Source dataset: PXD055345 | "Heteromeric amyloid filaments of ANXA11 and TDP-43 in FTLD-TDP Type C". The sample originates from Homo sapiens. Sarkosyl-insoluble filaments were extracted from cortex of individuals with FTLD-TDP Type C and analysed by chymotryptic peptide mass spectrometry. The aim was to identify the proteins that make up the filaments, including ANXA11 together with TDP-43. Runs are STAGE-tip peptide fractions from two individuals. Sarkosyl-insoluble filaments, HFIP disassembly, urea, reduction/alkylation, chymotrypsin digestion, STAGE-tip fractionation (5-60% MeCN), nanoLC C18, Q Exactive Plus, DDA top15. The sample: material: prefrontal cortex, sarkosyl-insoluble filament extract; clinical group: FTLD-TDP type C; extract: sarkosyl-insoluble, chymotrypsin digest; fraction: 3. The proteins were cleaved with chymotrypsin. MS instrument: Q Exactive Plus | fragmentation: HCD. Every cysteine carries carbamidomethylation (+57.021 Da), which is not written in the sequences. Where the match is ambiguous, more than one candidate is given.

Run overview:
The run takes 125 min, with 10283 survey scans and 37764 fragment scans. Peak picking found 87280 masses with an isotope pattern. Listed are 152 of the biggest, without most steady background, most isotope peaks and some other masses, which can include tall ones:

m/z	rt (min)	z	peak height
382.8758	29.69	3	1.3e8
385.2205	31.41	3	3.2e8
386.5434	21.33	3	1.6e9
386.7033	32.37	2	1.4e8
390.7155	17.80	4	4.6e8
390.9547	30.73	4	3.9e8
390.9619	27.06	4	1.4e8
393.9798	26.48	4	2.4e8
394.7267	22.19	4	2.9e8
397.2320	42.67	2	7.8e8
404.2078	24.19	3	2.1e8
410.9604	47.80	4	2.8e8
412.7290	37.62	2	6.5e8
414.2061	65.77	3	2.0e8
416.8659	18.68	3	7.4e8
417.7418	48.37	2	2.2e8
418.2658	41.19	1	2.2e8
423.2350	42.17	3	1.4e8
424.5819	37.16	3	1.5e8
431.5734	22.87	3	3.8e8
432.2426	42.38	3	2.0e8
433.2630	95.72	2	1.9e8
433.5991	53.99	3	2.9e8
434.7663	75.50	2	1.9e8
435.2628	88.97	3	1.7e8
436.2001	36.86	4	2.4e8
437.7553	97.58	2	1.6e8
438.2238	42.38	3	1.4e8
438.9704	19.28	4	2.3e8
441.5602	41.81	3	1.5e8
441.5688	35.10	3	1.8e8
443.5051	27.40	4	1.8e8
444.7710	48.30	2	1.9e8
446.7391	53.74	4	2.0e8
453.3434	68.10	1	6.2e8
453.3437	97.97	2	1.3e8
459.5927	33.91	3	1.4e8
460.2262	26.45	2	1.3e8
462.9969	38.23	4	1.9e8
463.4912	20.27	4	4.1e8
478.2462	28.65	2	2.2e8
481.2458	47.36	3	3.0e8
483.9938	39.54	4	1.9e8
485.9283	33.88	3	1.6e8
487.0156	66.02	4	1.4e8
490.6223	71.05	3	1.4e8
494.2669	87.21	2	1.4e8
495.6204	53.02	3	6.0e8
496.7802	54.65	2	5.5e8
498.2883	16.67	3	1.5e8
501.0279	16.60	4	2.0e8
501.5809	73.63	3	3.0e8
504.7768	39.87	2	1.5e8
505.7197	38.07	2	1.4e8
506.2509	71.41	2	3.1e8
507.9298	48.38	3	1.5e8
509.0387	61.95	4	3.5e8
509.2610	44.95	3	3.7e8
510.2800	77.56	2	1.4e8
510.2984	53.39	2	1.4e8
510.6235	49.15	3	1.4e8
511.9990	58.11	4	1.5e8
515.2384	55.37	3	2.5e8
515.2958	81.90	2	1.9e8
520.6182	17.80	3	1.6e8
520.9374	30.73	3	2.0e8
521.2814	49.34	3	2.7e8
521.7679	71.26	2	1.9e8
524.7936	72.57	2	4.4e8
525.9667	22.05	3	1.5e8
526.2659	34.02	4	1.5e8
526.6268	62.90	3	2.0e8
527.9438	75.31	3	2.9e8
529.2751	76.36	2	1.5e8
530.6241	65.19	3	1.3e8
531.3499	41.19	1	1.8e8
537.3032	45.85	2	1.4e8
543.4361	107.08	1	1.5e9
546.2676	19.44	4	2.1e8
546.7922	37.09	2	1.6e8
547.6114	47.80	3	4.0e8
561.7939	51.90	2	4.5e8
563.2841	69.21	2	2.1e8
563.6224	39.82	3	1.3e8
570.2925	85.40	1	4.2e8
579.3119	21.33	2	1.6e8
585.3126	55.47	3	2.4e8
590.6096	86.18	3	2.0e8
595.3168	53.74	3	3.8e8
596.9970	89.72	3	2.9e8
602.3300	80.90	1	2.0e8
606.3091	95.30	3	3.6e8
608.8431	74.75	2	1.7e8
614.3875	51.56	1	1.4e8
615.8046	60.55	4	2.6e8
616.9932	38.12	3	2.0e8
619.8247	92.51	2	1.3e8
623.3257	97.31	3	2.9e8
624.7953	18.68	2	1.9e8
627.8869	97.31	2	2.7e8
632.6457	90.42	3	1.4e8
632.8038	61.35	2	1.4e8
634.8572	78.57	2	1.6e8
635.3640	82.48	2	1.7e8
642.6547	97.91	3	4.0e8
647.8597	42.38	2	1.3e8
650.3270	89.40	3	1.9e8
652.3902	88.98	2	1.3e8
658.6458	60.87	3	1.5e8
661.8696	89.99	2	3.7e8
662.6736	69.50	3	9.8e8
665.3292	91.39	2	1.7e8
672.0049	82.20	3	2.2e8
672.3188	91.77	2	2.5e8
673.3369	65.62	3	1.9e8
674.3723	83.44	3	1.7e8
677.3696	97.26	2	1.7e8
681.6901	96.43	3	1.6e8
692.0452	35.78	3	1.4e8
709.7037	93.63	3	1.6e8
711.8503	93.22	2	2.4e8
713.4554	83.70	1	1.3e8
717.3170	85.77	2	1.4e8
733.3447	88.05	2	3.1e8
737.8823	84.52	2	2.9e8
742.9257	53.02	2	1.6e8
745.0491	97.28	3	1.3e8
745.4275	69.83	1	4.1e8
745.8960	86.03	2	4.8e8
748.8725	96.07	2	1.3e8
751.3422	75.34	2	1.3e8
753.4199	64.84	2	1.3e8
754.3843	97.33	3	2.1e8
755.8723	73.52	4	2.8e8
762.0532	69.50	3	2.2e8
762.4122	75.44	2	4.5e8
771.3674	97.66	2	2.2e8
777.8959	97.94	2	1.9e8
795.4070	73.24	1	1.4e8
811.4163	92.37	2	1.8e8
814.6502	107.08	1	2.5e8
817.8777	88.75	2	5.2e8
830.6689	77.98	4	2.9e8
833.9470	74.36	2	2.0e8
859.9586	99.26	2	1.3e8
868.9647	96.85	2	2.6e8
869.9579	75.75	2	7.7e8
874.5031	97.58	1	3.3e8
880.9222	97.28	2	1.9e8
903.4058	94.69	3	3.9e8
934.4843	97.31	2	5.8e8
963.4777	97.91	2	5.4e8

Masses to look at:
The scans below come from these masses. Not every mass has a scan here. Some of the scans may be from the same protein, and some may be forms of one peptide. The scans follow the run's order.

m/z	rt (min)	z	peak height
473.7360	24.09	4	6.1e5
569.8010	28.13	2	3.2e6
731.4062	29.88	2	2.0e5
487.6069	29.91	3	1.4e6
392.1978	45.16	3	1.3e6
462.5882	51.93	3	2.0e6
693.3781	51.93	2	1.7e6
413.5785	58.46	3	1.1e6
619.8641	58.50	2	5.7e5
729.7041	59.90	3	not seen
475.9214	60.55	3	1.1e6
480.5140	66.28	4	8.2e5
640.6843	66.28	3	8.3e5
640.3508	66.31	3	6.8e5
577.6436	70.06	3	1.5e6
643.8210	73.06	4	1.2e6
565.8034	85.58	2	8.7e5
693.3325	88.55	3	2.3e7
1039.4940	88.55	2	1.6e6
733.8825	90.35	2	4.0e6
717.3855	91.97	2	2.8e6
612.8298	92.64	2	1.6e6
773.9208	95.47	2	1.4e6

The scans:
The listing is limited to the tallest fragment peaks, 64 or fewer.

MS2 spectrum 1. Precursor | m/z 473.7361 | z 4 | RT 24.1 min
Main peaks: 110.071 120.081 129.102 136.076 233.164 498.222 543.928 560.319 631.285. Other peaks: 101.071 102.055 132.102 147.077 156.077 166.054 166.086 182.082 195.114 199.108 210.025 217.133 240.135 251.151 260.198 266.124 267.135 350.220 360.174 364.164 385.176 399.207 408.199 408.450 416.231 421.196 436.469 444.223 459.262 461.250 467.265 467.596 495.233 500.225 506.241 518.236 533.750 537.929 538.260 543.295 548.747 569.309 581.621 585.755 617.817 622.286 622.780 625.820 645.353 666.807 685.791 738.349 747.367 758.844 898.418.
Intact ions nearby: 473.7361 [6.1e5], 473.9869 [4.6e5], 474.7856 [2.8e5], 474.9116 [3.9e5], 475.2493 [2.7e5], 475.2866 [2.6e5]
Leading candidate: KGFQVAPEHHNDHKTF
Match confidence: 0.90
Source protein: Cytoplasmic aconitate hydratase (ACO1, P21399)
Matched peaks:
imm(Q) 101.071
imm(E) 102.055
imm(H) 110.071
imm(F) 120.081
y1 166.086
y2 267.135
internal PEH 364.164
y10^3+ 421.196
b4-NH3 444.223
b4 461.250
internal NDHK 495.233
y8^2+ 518.236
b5-NH3 543.295
b5 560.319
y10-H2O^2+ 622.286
y10-NH3^2+ 622.780
y10^2+ 631.285
y11^2+ 666.807
y7 898.418

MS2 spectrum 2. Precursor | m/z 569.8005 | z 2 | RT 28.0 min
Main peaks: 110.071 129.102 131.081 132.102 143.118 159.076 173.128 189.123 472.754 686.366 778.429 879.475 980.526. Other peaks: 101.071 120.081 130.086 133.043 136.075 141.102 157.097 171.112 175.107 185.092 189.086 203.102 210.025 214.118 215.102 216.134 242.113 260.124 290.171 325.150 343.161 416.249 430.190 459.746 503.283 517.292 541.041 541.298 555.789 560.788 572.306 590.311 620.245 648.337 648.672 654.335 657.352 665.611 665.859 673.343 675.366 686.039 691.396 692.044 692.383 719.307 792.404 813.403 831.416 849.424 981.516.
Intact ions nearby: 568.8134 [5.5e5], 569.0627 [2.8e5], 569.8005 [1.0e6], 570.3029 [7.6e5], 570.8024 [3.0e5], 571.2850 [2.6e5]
Leading candidate: SATTSKVSSTGL
Match confidence: 0.99
Source protein: Alpha-internexin (INA, Q16352)
Matched peaks:
a2 131.081
y1 132.102
b2 159.076
y2-H2O 171.112
internal TT-CO 175.107
internal TT-H2O 185.092
internal TS 189.086
y2 189.123
internal TT 203.102
internal SK 216.134
b3-H2O 242.113
b3 260.124
y3 290.171
b4-H2O 343.161
internal TSKV 416.249
b5-H2O 430.190
b7-H2O 657.352
b7 675.366
y7 691.396
y8 778.429
b9-H2O 831.416
b9 849.424
y9 879.475
y10 980.526

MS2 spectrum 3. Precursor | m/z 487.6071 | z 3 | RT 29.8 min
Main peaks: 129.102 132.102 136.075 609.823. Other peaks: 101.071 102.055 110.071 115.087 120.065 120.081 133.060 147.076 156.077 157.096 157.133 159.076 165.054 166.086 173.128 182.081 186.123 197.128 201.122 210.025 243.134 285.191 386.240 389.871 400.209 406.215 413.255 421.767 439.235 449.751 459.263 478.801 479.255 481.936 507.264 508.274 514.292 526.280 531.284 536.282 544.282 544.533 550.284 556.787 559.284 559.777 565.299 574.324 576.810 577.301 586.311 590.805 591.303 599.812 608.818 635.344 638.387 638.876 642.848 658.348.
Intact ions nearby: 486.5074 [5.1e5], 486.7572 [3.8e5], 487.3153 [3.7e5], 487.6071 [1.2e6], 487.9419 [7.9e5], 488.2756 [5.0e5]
Leading candidate: VGKTGAGKSATGNSIL
Match confidence: 0.85
Not ruled out: VGKTGTGKSAAGNSIL 0.15
Source protein: GTPase IMAP family member 4 (GIMAP4, Q9NUV9)
Matched peaks, taking the likeliest candidate:
a2 129.102
y1 132.102
b2 157.096
b3 285.191
b4 386.240
p-NH3^3+ 481.936
b12^2+ 508.274
b6 514.292
b13-NH3^2+ 556.787
b13^2+ 565.299
y6-H2O 586.311
b14-H2O^2+ 599.812
b14^2+ 608.818
y7-NH3 658.348

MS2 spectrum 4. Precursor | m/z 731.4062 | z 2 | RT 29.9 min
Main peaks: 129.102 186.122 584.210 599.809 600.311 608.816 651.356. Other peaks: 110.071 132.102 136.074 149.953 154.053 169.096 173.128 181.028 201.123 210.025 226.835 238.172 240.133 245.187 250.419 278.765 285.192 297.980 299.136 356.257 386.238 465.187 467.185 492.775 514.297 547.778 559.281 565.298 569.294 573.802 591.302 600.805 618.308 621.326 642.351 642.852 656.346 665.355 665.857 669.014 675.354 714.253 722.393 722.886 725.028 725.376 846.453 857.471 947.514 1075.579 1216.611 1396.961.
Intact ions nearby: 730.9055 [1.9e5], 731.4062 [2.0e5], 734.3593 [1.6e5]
Leading candidate: VGKTGAGKSATGNSIL as its M+1 isotope
Match confidence: 0.99
Source protein: GTPase IMAP family member 4 (GIMAP4, Q9NUV9)
Matched peaks:
a2 129.102
y1 132.102
internal SI-CO 173.128
internal GK 186.122
internal SI 201.123
y2 245.187
b3 285.192
b4 386.238
b6 514.297
b13^2+ 565.298
b14-H2O^2+ 599.809
b14-NH3^2+ 600.311
b14^2+ 608.816
b15-H2O^2+ 656.346
b15^2+ 665.355
b15^2+ M+1 665.857
y7 675.354
p-NH3^2+ 722.393
b10 857.471
y10 947.514
y12 1075.579
b14 1216.611

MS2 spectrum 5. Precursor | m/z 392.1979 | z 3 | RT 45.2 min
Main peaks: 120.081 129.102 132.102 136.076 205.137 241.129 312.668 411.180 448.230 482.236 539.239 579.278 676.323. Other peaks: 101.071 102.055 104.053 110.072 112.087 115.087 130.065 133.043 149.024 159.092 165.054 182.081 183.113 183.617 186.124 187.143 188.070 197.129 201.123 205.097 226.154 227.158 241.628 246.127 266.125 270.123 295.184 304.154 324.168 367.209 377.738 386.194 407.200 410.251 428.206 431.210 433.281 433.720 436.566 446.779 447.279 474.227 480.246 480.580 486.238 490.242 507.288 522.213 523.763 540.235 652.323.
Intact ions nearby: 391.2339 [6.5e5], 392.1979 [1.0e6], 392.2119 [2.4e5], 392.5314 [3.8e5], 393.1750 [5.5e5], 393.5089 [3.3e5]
Leading candidate: QVRDPMRSW
Match confidence: 0.99
Source protein: Mitochondrial protein C2orf69 (C2orf69, Q8N8R5)
Matched peaks:
a1 101.071
imm(M) 104.053
imm(R-NH3) 112.087
imm(W) 159.092
b3-H2O^2+ 183.617
y1 205.097
b4-H2O^2+ 241.129
b3-NH3 367.209
p-H2O^3+ 386.194
b7-NH3^2+ 433.720
y3 448.230
y7^2+ 474.227
b4-NH3 482.236
y8^2+ 523.763
y5 676.323

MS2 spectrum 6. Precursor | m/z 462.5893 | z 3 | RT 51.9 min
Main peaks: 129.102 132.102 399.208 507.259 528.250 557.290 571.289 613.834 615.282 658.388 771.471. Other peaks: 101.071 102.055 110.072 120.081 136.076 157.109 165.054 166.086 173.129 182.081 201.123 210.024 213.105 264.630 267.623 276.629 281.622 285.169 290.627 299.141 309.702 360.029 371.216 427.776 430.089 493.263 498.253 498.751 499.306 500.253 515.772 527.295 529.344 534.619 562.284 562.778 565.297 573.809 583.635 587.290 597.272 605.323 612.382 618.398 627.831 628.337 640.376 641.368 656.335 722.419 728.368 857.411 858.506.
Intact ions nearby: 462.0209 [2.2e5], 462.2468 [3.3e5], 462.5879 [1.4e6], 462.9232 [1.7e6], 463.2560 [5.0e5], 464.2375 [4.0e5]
Leading candidate: RGANESLERQIL
Match confidence: 0.99
Source protein: Alpha-internexin (INA, Q16352)
Matched peaks:
imm(Q) 101.071
imm(E) 102.055
y1 132.102
internal SL-CO 173.129
internal SL 201.123
b5^2+ 264.630
b3 285.169
b6-H2O^2+ 299.141
a4 371.216
b4 399.208
b9-H2O^2+ 498.253
b9-NH3^2+ 498.751
a5 500.253
b9^2+ 507.259
internal LERQ 527.295
b5 528.250
y4 529.344
b10-H2O^2+ 562.284
b10-NH3^2+ 562.778
b10^2+ 571.289
a6 587.290
b6-H2O 597.272
b6 615.282
b11^2+ 627.831
b11^2+ M+1 628.337
y5-H2O 640.376
y5 658.388
b7 728.368
y6 771.471
b8 857.411
y7 858.506

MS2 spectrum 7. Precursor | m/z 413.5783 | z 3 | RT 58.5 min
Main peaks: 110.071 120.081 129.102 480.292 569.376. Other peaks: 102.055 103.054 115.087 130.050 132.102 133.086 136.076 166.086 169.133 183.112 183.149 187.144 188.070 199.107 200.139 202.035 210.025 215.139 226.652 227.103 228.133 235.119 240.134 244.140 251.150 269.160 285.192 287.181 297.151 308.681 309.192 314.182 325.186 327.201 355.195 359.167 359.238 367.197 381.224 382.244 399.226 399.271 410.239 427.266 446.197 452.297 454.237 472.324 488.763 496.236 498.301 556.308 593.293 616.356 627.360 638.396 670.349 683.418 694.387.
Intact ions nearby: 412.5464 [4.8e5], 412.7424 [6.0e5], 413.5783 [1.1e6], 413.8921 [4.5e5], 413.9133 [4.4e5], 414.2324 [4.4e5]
Leading candidate: KANLENPIRLA
Match confidence: 0.99
Source protein: Pyruvate dehydrogenase protein X component, mitochondrial (PDHX, O00330)
Matched peaks:
imm(E) 102.055
b2-NH3 183.112
b2 200.139
y5^2+ 285.192
b3 314.182
internal NPI 325.186
y3 359.238
a4 399.271
b4-NH3 410.239
b4 427.266
y4 472.324
b5 556.308
y5 569.376
b6 670.349
y6 683.418

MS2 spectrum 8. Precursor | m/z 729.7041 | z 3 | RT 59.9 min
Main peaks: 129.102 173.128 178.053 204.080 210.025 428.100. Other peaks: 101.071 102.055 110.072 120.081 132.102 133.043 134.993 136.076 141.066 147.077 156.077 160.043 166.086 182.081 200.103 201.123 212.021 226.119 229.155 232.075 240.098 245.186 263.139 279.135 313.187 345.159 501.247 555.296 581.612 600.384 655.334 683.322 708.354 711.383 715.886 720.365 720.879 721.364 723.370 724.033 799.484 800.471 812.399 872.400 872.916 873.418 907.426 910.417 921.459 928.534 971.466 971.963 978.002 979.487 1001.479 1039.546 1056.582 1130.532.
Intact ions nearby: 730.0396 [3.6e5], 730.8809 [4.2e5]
Leading candidate: CALNNKATGAEQEAQRAQLL as its M+1 isotope
Match confidence: 0.99
Source protein: GTPase IMAP family member 4 (GIMAP4, Q9NUV9)
Matched peaks:
imm(Q) 101.071
imm(E) 102.055
y1 132.102
a1 133.043
a2 204.080
b2 232.075
y2 245.186
internal AQL 313.187
b3 345.159
b10^2+ 501.247
y5 600.384
b6-H2O 683.322
p-H2O^3+ 723.370
y7 799.484
b8 873.418
b17^2+ 907.426
y17^2+ 921.459
y8 928.534
b18^2+ 971.466
b18^2+ M+1 971.963
y18^2+ 978.002
b10 1001.479
y9-NH3 1039.546
y9 1056.582
b11 1130.532

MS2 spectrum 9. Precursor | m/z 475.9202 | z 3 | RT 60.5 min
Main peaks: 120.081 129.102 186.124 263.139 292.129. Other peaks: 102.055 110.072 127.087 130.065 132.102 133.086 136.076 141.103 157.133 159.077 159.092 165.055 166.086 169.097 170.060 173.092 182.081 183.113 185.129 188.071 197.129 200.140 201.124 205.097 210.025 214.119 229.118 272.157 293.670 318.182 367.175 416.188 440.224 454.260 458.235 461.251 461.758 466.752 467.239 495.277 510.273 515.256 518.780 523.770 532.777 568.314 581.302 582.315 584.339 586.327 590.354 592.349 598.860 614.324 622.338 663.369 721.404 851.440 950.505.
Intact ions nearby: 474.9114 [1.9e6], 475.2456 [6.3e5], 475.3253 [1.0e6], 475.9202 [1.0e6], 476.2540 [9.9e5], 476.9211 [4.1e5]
Leading candidate: NVTQHKNIEVPF
Match confidence: 0.90
Source protein: Cytoplasmic aconitate hydratase (ACO1, P21399)
Matched peaks:
imm(E) 102.055
imm(H) 110.072
imm(F) 120.081
y1 166.086
internal VT-H2O 183.113
a2 186.124
internal VP 197.129
internal VT 201.124
b2 214.119
internal EV 229.118
y2 263.139
internal TQH 367.175
b9-H2O^2+ 523.770
b9^2+ 532.777
b10^2+ 582.315
y5-H2O 586.327

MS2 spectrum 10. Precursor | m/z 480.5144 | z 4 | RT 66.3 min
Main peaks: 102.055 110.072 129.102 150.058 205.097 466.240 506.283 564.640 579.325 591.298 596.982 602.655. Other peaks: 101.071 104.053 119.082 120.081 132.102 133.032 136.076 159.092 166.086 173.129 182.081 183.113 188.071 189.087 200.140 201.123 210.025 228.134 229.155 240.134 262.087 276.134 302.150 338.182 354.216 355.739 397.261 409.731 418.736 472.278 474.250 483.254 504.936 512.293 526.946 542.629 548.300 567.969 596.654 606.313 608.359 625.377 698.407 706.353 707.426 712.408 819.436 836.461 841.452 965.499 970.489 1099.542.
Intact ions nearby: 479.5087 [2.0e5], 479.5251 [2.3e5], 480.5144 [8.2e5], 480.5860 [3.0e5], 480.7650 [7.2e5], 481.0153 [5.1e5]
Leading candidate: INLRQLSEEEKIQRY
Match confidence: 0.99
Source protein: Trafficking protein particle complex subunit 9 (TRAPPC9, Q96Q05)
Matched peaks:
imm(Q) 101.071
imm(E) 102.055
imm(Y) 136.076
internal LS-CO 173.129
y1 182.081
internal LS-H2O 183.113
a2 200.140
internal LS 201.123
b2 228.134
y2 338.182
y5^2+ 354.216
y6-H2O^2+ 409.731
y6^2+ 418.736
y3 466.240
y7-H2O^2+ 474.250
y7^2+ 483.254
internal NLRQ 512.293
y12^3+ 526.946
y13^3+ 564.640
y4 579.325
y9^2+ 591.298
y14^3+ 602.655
b5 625.377
y5 707.426
y6-NH3 819.436
y6 836.461
y7 965.499

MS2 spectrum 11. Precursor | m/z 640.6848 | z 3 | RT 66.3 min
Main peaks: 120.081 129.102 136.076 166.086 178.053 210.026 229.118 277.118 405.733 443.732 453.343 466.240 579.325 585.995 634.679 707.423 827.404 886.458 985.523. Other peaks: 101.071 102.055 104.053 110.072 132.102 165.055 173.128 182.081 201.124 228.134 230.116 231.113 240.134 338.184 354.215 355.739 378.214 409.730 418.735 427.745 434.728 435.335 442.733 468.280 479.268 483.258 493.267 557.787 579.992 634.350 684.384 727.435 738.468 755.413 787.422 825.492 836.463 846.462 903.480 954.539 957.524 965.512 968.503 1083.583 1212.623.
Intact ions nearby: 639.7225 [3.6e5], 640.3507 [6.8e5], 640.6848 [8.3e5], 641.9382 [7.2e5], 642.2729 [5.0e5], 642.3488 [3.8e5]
Leading candidate: INLRQLSEEEKIQRY as its M+1 isotope
Match confidence: 0.99
Source protein: Trafficking protein particle complex subunit 9 (TRAPPC9, Q96Q05)
Matched peaks:
imm(Q) 101.071
imm(E) 102.055
imm(Y) 136.076
y1 182.081
b2 228.134
y2 338.184
y5^2+ 354.215
y6-H2O^2+ 409.730
y6^2+ 418.735
y3 466.240
y7^2+ 483.258
y4 579.325
p-H2O^3+ 634.350
p-NH3^3+ 634.679
y5 707.423
b6 738.468
b7 825.492
y6 836.463
y13^2+ 846.462
y14^2+ 903.480
b8 954.539
y7 965.512
b9 1083.583
b10 1212.623

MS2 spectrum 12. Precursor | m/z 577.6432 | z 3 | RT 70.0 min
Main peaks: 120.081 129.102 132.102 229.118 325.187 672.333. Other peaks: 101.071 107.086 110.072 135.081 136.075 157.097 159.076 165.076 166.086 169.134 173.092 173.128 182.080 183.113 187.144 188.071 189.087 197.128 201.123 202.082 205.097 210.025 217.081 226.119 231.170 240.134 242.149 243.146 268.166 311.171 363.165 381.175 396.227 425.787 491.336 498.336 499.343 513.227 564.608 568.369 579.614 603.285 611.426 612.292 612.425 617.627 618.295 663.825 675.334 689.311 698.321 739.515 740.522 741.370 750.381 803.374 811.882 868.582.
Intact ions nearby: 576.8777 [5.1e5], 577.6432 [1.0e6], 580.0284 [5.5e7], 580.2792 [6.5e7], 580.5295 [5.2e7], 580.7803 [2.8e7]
Leading candidate: KNPEKSFPVNSDVGVL as its M+1 isotope
Match confidence: 0.90
Source protein: Coatomer subunit delta (ARCN1, P48444)
Matched peaks:
imm(F) 120.081
y1 132.102
b2-NH3 226.119
y2 231.170
b2 243.146
internal PVN 311.171
internal PVNSD 513.227
b12-NH3^2+ 663.825
b12^2+ 672.333
b14-H2O^2+ 741.370
b14^2+ 750.381

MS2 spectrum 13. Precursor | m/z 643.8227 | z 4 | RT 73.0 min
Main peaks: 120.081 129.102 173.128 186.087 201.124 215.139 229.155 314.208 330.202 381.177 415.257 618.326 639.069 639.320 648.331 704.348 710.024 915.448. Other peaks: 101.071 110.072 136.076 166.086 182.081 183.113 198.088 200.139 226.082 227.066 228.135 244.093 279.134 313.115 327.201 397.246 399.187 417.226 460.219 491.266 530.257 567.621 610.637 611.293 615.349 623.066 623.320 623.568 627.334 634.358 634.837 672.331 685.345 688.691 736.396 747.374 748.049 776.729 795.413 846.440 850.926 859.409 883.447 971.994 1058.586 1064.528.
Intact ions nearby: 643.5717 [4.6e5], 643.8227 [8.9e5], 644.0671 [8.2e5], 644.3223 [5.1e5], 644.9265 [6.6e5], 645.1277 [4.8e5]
Leading candidate: QDSIGQLENDLRNTKSEM(ox)ARHL as its M+1 isotope
Match confidence: 0.90
Source protein: Alpha-internexin (INA, Q16352)
Matched peaks:
a1 101.071
imm(H) 110.072
b2-H2O 226.082
b2-NH3 227.066
b2 244.093
b3-H2O 313.115
y12^3+ 491.266
y14^3+ 567.621
y15^3+ 610.637
p-H2O^4+ 639.069
p-NH3^4+ 639.320
y16^3+ 648.331
b12^2+ 685.345
y18^3+ 710.024
y12^2+ 736.396
y20^3+ 776.729
y7-CH4SO 795.413
y14^2+ 850.926
y7 859.409
y15-CH4SO^2+ 883.447
y15^2+ 915.448
y16^2+ 971.994
y18^2+ 1064.528

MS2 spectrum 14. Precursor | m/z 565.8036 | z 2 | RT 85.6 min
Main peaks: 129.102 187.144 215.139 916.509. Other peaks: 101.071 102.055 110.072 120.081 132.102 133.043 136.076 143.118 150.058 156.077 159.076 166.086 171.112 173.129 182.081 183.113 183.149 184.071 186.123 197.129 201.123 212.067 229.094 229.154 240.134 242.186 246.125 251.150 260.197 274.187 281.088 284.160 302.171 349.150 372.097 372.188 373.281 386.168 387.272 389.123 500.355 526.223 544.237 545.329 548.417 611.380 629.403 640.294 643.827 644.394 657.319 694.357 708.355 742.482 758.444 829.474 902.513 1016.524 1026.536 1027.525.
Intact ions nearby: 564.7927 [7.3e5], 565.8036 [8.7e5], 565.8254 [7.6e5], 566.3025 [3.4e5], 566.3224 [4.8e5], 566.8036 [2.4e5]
Leading candidate: NNCLEILRV
Match confidence: 0.99
Source protein: DDB1- and CUL4-associated factor 7 (DCAF7, P61962)
Matched peaks:
imm(E) 102.055
imm(C(cam)) 133.043
b2-NH3 212.067
b2 229.094
y2 274.187
b3-NH3 372.097
y3 387.272
b3 389.123
y4 500.355
y5 629.403
y6 742.482
y7 902.513

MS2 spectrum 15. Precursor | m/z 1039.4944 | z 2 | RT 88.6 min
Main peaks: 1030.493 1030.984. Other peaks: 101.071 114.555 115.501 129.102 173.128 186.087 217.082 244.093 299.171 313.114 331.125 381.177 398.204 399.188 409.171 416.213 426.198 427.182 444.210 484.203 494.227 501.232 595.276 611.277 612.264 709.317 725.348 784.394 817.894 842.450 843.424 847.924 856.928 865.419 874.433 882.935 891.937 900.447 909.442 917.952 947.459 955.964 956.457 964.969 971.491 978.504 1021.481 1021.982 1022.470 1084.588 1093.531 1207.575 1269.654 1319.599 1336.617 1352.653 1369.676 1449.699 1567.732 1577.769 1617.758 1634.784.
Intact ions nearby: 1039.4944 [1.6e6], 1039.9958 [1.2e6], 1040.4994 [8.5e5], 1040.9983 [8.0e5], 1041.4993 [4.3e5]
Leading candidate: QDSIGQLENDLRNTKSEM
Match confidence: 0.99
Source protein: Alpha-internexin (INA, Q16352)
Matched peaks:
a1 101.071
internal GQ 186.087
internal SE 217.082
b2 244.093
internal IGQ 299.171
b3-H2O 313.114
b3 331.125
a4 416.213
b4-H2O 426.198
b4-NH3 427.182
b4 444.210
b5-NH3 484.203
y4 494.227
b5 501.232
y5 595.276
b6-H2O 611.277
b6-NH3 612.264
y6 709.317
y12^2+ 725.348
y14^2+ 817.894
b15-H2O^2+ 847.924
b15^2+ 856.928
y7 865.419
y15^2+ 874.433
b16-NH3^2+ 891.937
b16^2+ 900.447
y16-NH3^2+ 909.442
y16^2+ 917.952
b17-H2O^2+ 955.964
b17-NH3^2+ 956.457
b17^2+ 964.969
y8 978.504
p-H2O^2+ 1030.493
p-NH3^2+ 1030.984
y9 1093.531
y10 1207.575
y11-NH3 1319.599
y11 1336.617
b12-NH3 1352.653
b12 1369.676
y12 1449.699
b14-NH3 1567.732
y13 1577.769
y14-NH3 1617.758
y14 1634.784

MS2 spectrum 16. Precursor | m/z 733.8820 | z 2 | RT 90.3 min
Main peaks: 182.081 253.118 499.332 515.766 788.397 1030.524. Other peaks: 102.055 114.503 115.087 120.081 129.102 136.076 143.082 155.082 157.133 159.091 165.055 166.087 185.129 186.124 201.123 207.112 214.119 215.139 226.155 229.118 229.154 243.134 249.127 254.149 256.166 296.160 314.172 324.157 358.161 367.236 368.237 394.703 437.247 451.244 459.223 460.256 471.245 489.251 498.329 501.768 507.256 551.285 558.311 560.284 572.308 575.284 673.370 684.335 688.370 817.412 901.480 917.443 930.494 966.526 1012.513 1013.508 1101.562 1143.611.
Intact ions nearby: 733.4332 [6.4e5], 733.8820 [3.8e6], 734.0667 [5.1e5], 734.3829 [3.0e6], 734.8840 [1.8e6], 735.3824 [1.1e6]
Leading candidate: NVKM(ox)ALDIEIAAY
Match confidence: 0.99
Source protein: Alpha-internexin (INA, Q16352) (or a close relative)
Matched peaks:
imm(E) 102.055
internal AA-CO 115.087
imm(Y) 136.076
internal AA 143.082
internal AL-CO 157.133
y1 182.081
internal AL 185.129
a2 186.124
internal LD-CO 201.123
b2 214.119
internal IE-CO 215.139
internal LD 229.118
internal IE 243.134
y2 253.118
internal IAA 256.166
internal EIA-H2O 296.160
internal EIA 314.172
y3 324.157
internal DIE 358.161
b7^2+ 394.703
b8^2+ 451.244
internal KM(ox)AL 460.256
internal LDIE 471.245
b4 489.251
b9-NH3^2+ 507.256
b9^2+ 515.766
b5 560.284
b10^2+ 572.308
b6 673.370
b7 788.397
b8 901.480
b9-CH4SO 966.526
b9-H2O 1012.513
b9-H2O M+1 1013.508
b9 1030.524
b10 1143.611

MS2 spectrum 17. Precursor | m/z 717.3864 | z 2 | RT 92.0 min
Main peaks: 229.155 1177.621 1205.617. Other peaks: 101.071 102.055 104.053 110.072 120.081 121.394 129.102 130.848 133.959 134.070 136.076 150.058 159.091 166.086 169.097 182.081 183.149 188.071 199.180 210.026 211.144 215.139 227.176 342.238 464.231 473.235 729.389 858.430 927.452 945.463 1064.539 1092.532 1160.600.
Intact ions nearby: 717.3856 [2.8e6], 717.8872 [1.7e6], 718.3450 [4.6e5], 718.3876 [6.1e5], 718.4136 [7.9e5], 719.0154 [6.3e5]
Leading candidate: RLQTTEESFIPL
Match confidence: 0.90
Source protein: Coatomer subunit delta (ARCN1, P48444)
Matched peaks:
imm(Q) 101.071
imm(E) 102.055
imm(F) 120.081
y2-H2O 211.144
y2 229.155
y3 342.238
b8-H2O^2+ 464.231
b8^2+ 473.235
b6 729.389
b7 858.430
b8-H2O 927.452
b8 945.463
a9 1064.539
b9 1092.532
a10 1177.621
b10 1205.617

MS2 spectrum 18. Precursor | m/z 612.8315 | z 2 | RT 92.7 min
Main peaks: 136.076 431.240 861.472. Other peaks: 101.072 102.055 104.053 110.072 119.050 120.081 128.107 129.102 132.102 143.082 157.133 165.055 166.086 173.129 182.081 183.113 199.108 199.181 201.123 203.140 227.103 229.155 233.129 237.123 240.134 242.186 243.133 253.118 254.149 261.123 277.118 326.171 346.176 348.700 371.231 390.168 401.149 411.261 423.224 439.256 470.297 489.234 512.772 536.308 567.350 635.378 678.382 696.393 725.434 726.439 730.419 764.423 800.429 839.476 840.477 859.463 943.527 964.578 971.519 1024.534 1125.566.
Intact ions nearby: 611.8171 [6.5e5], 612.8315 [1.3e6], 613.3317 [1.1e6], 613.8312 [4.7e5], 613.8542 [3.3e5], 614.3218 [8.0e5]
Leading candidate: VTYPEVLKEF
Match confidence: 0.99
Source protein: Mitochondrial protein C2orf69 (C2orf69, Q8N8R5)
Matched peaks:
imm(E) 102.055
imm(F) 120.081
imm(Y) 136.076
y1 166.086
a2 173.129
b2-H2O 183.113
internal PE-CO 199.108
b2 201.123
internal PE 227.103
internal YP-CO 233.129
internal LK 242.186
internal YP 261.123
y2-H2O 277.118
internal PEV 326.171
b3-H2O 346.176
internal LKE 371.231
internal YPE 390.168
y3 423.224
y7^2+ 431.240
internal PEVL 439.256
internal EVLK 470.297
internal YPEV 489.234
y8^2+ 512.772
y4 536.308
internal PEVLK 567.350
y5 635.378
internal PEVLKE 696.393
y6 764.423
y7 861.472
y8 1024.534

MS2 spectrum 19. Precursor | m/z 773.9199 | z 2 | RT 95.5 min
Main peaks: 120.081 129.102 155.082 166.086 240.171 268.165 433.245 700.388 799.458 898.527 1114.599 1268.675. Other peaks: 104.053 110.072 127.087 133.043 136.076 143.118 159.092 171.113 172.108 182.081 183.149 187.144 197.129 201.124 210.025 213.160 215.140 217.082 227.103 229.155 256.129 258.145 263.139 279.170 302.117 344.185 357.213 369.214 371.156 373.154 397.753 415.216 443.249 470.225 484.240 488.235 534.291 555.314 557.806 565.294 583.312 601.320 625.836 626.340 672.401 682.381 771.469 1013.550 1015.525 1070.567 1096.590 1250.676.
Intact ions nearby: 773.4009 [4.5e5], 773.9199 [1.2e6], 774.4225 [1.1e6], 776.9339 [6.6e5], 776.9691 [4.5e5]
Leading candidate: KETELVVVDTPGIF
Match confidence: 0.99
Source protein: GTPase IMAP family member 4 (GIMAP4, Q9NUV9)
Matched peaks:
imm(F) 120.081
internal PG-CO 127.087
internal GI-CO 143.118
internal PG 155.082
y1 166.086
internal GI 171.113
internal LV 213.160
internal DT 217.082
internal TPG 256.129
b2 258.145
internal PGI 268.165
y2 279.170
internal TEL 344.185
internal TPGI 369.214
internal DTPG 371.156
internal VVDT 415.216
y4 433.245
internal TELV 443.249
b4-H2O 470.225
b4 488.235
y5 534.291
b10^2+ 557.806
b5-H2O 583.312
b5 601.320
b12-H2O^2+ 625.836
b12-H2O^2+ M+1 626.340
b6-H2O 682.381
b6 700.388
b7 799.458
b8 898.527
b9 1013.550
b10-H2O 1096.590
b10 1114.599
b12 1268.675

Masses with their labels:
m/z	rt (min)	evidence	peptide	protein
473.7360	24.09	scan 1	KGFQVAPEHHNDHKTF	ACO1
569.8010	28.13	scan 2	SATTSKVSSTGL	INA
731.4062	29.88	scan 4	VGKTGAGKSATGNSIL as its M+1 isotope	GIMAP4
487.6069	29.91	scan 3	VGKTGAGKSATGNSIL	GIMAP4
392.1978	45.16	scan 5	QVRDPMRSW	C2orf69
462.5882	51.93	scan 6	RGANESLERQIL	INA
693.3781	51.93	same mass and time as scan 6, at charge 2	RGANESLERQIL	INA
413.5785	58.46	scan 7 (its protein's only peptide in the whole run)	KANLENPIRLA	PDHX (rests on one peptide)
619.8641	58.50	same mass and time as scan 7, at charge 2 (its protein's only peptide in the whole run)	KANLENPIRLA	PDHX (rests on one peptide)
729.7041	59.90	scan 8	CALNNKATGAEQEAQRAQLL as its M+1 isotope	GIMAP4
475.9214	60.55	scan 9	NVTQHKNIEVPF	ACO1
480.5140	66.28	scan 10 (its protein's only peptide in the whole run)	INLRQLSEEEKIQRY	TRAPPC9 (rests on one peptide)
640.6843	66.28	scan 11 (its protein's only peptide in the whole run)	INLRQLSEEEKIQRY as its M+1 isotope	TRAPPC9 (rests on one peptide)
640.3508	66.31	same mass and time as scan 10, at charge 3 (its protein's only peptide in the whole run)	INLRQLSEEEKIQRY	TRAPPC9 (rests on one peptide)
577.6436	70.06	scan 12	KNPEKSFPVNSDVGVL as its M+1 isotope	ARCN1
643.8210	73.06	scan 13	QDSIGQLENDLRNTKSEM(ox)ARHL as its M+1 isotope	INA
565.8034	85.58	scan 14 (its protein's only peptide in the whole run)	NNCLEILRV	DCAF7 (rests on one peptide)
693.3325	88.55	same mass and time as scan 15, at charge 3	QDSIGQLENDLRNTKSEM	INA
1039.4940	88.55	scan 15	QDSIGQLENDLRNTKSEM	INA
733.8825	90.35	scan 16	NVKM(ox)ALDIEIAAY	INA (or a close relative)
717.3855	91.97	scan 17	RLQTTEESFIPL	ARCN1
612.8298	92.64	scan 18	VTYPEVLKEF	C2orf69
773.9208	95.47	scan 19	KETELVVVDTPGIF	GIMAP4

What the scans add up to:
- Scans 1 and 9: 2 peptides of Cytoplasmic aconitate hydratase (ACO1, P21399). These scans cover residues 67-78 and 400-415 of its 889 residues.
- Scans 2, 6, 13, 15 and 16: 5 peptides of Alpha-internexin (INA, Q16352). These scans cover residues 330-341, 355-376, 384-396 and 433-444 of its 499 residues. 1 of the peptides could also come from a close relative.
- Scans 3, 4, 8 and 19: 3 peptides of GTPase IMAP family member 4 (GIMAP4, Q9NUV9). These scans cover residues 36-51, 77-90 and 187-206 of its 329 residues.
- Scans 5 and 18: 2 peptides of Mitochondrial protein C2orf69 (C2orf69, Q8N8R5). These scans cover residues 311-320 and 335-343 of its 385 residues.
- Scans 12 and 17: 2 peptides of Coatomer subunit delta (ARCN1, P48444). These scans cover residues 347-362 and 365-376 of its 511 residues.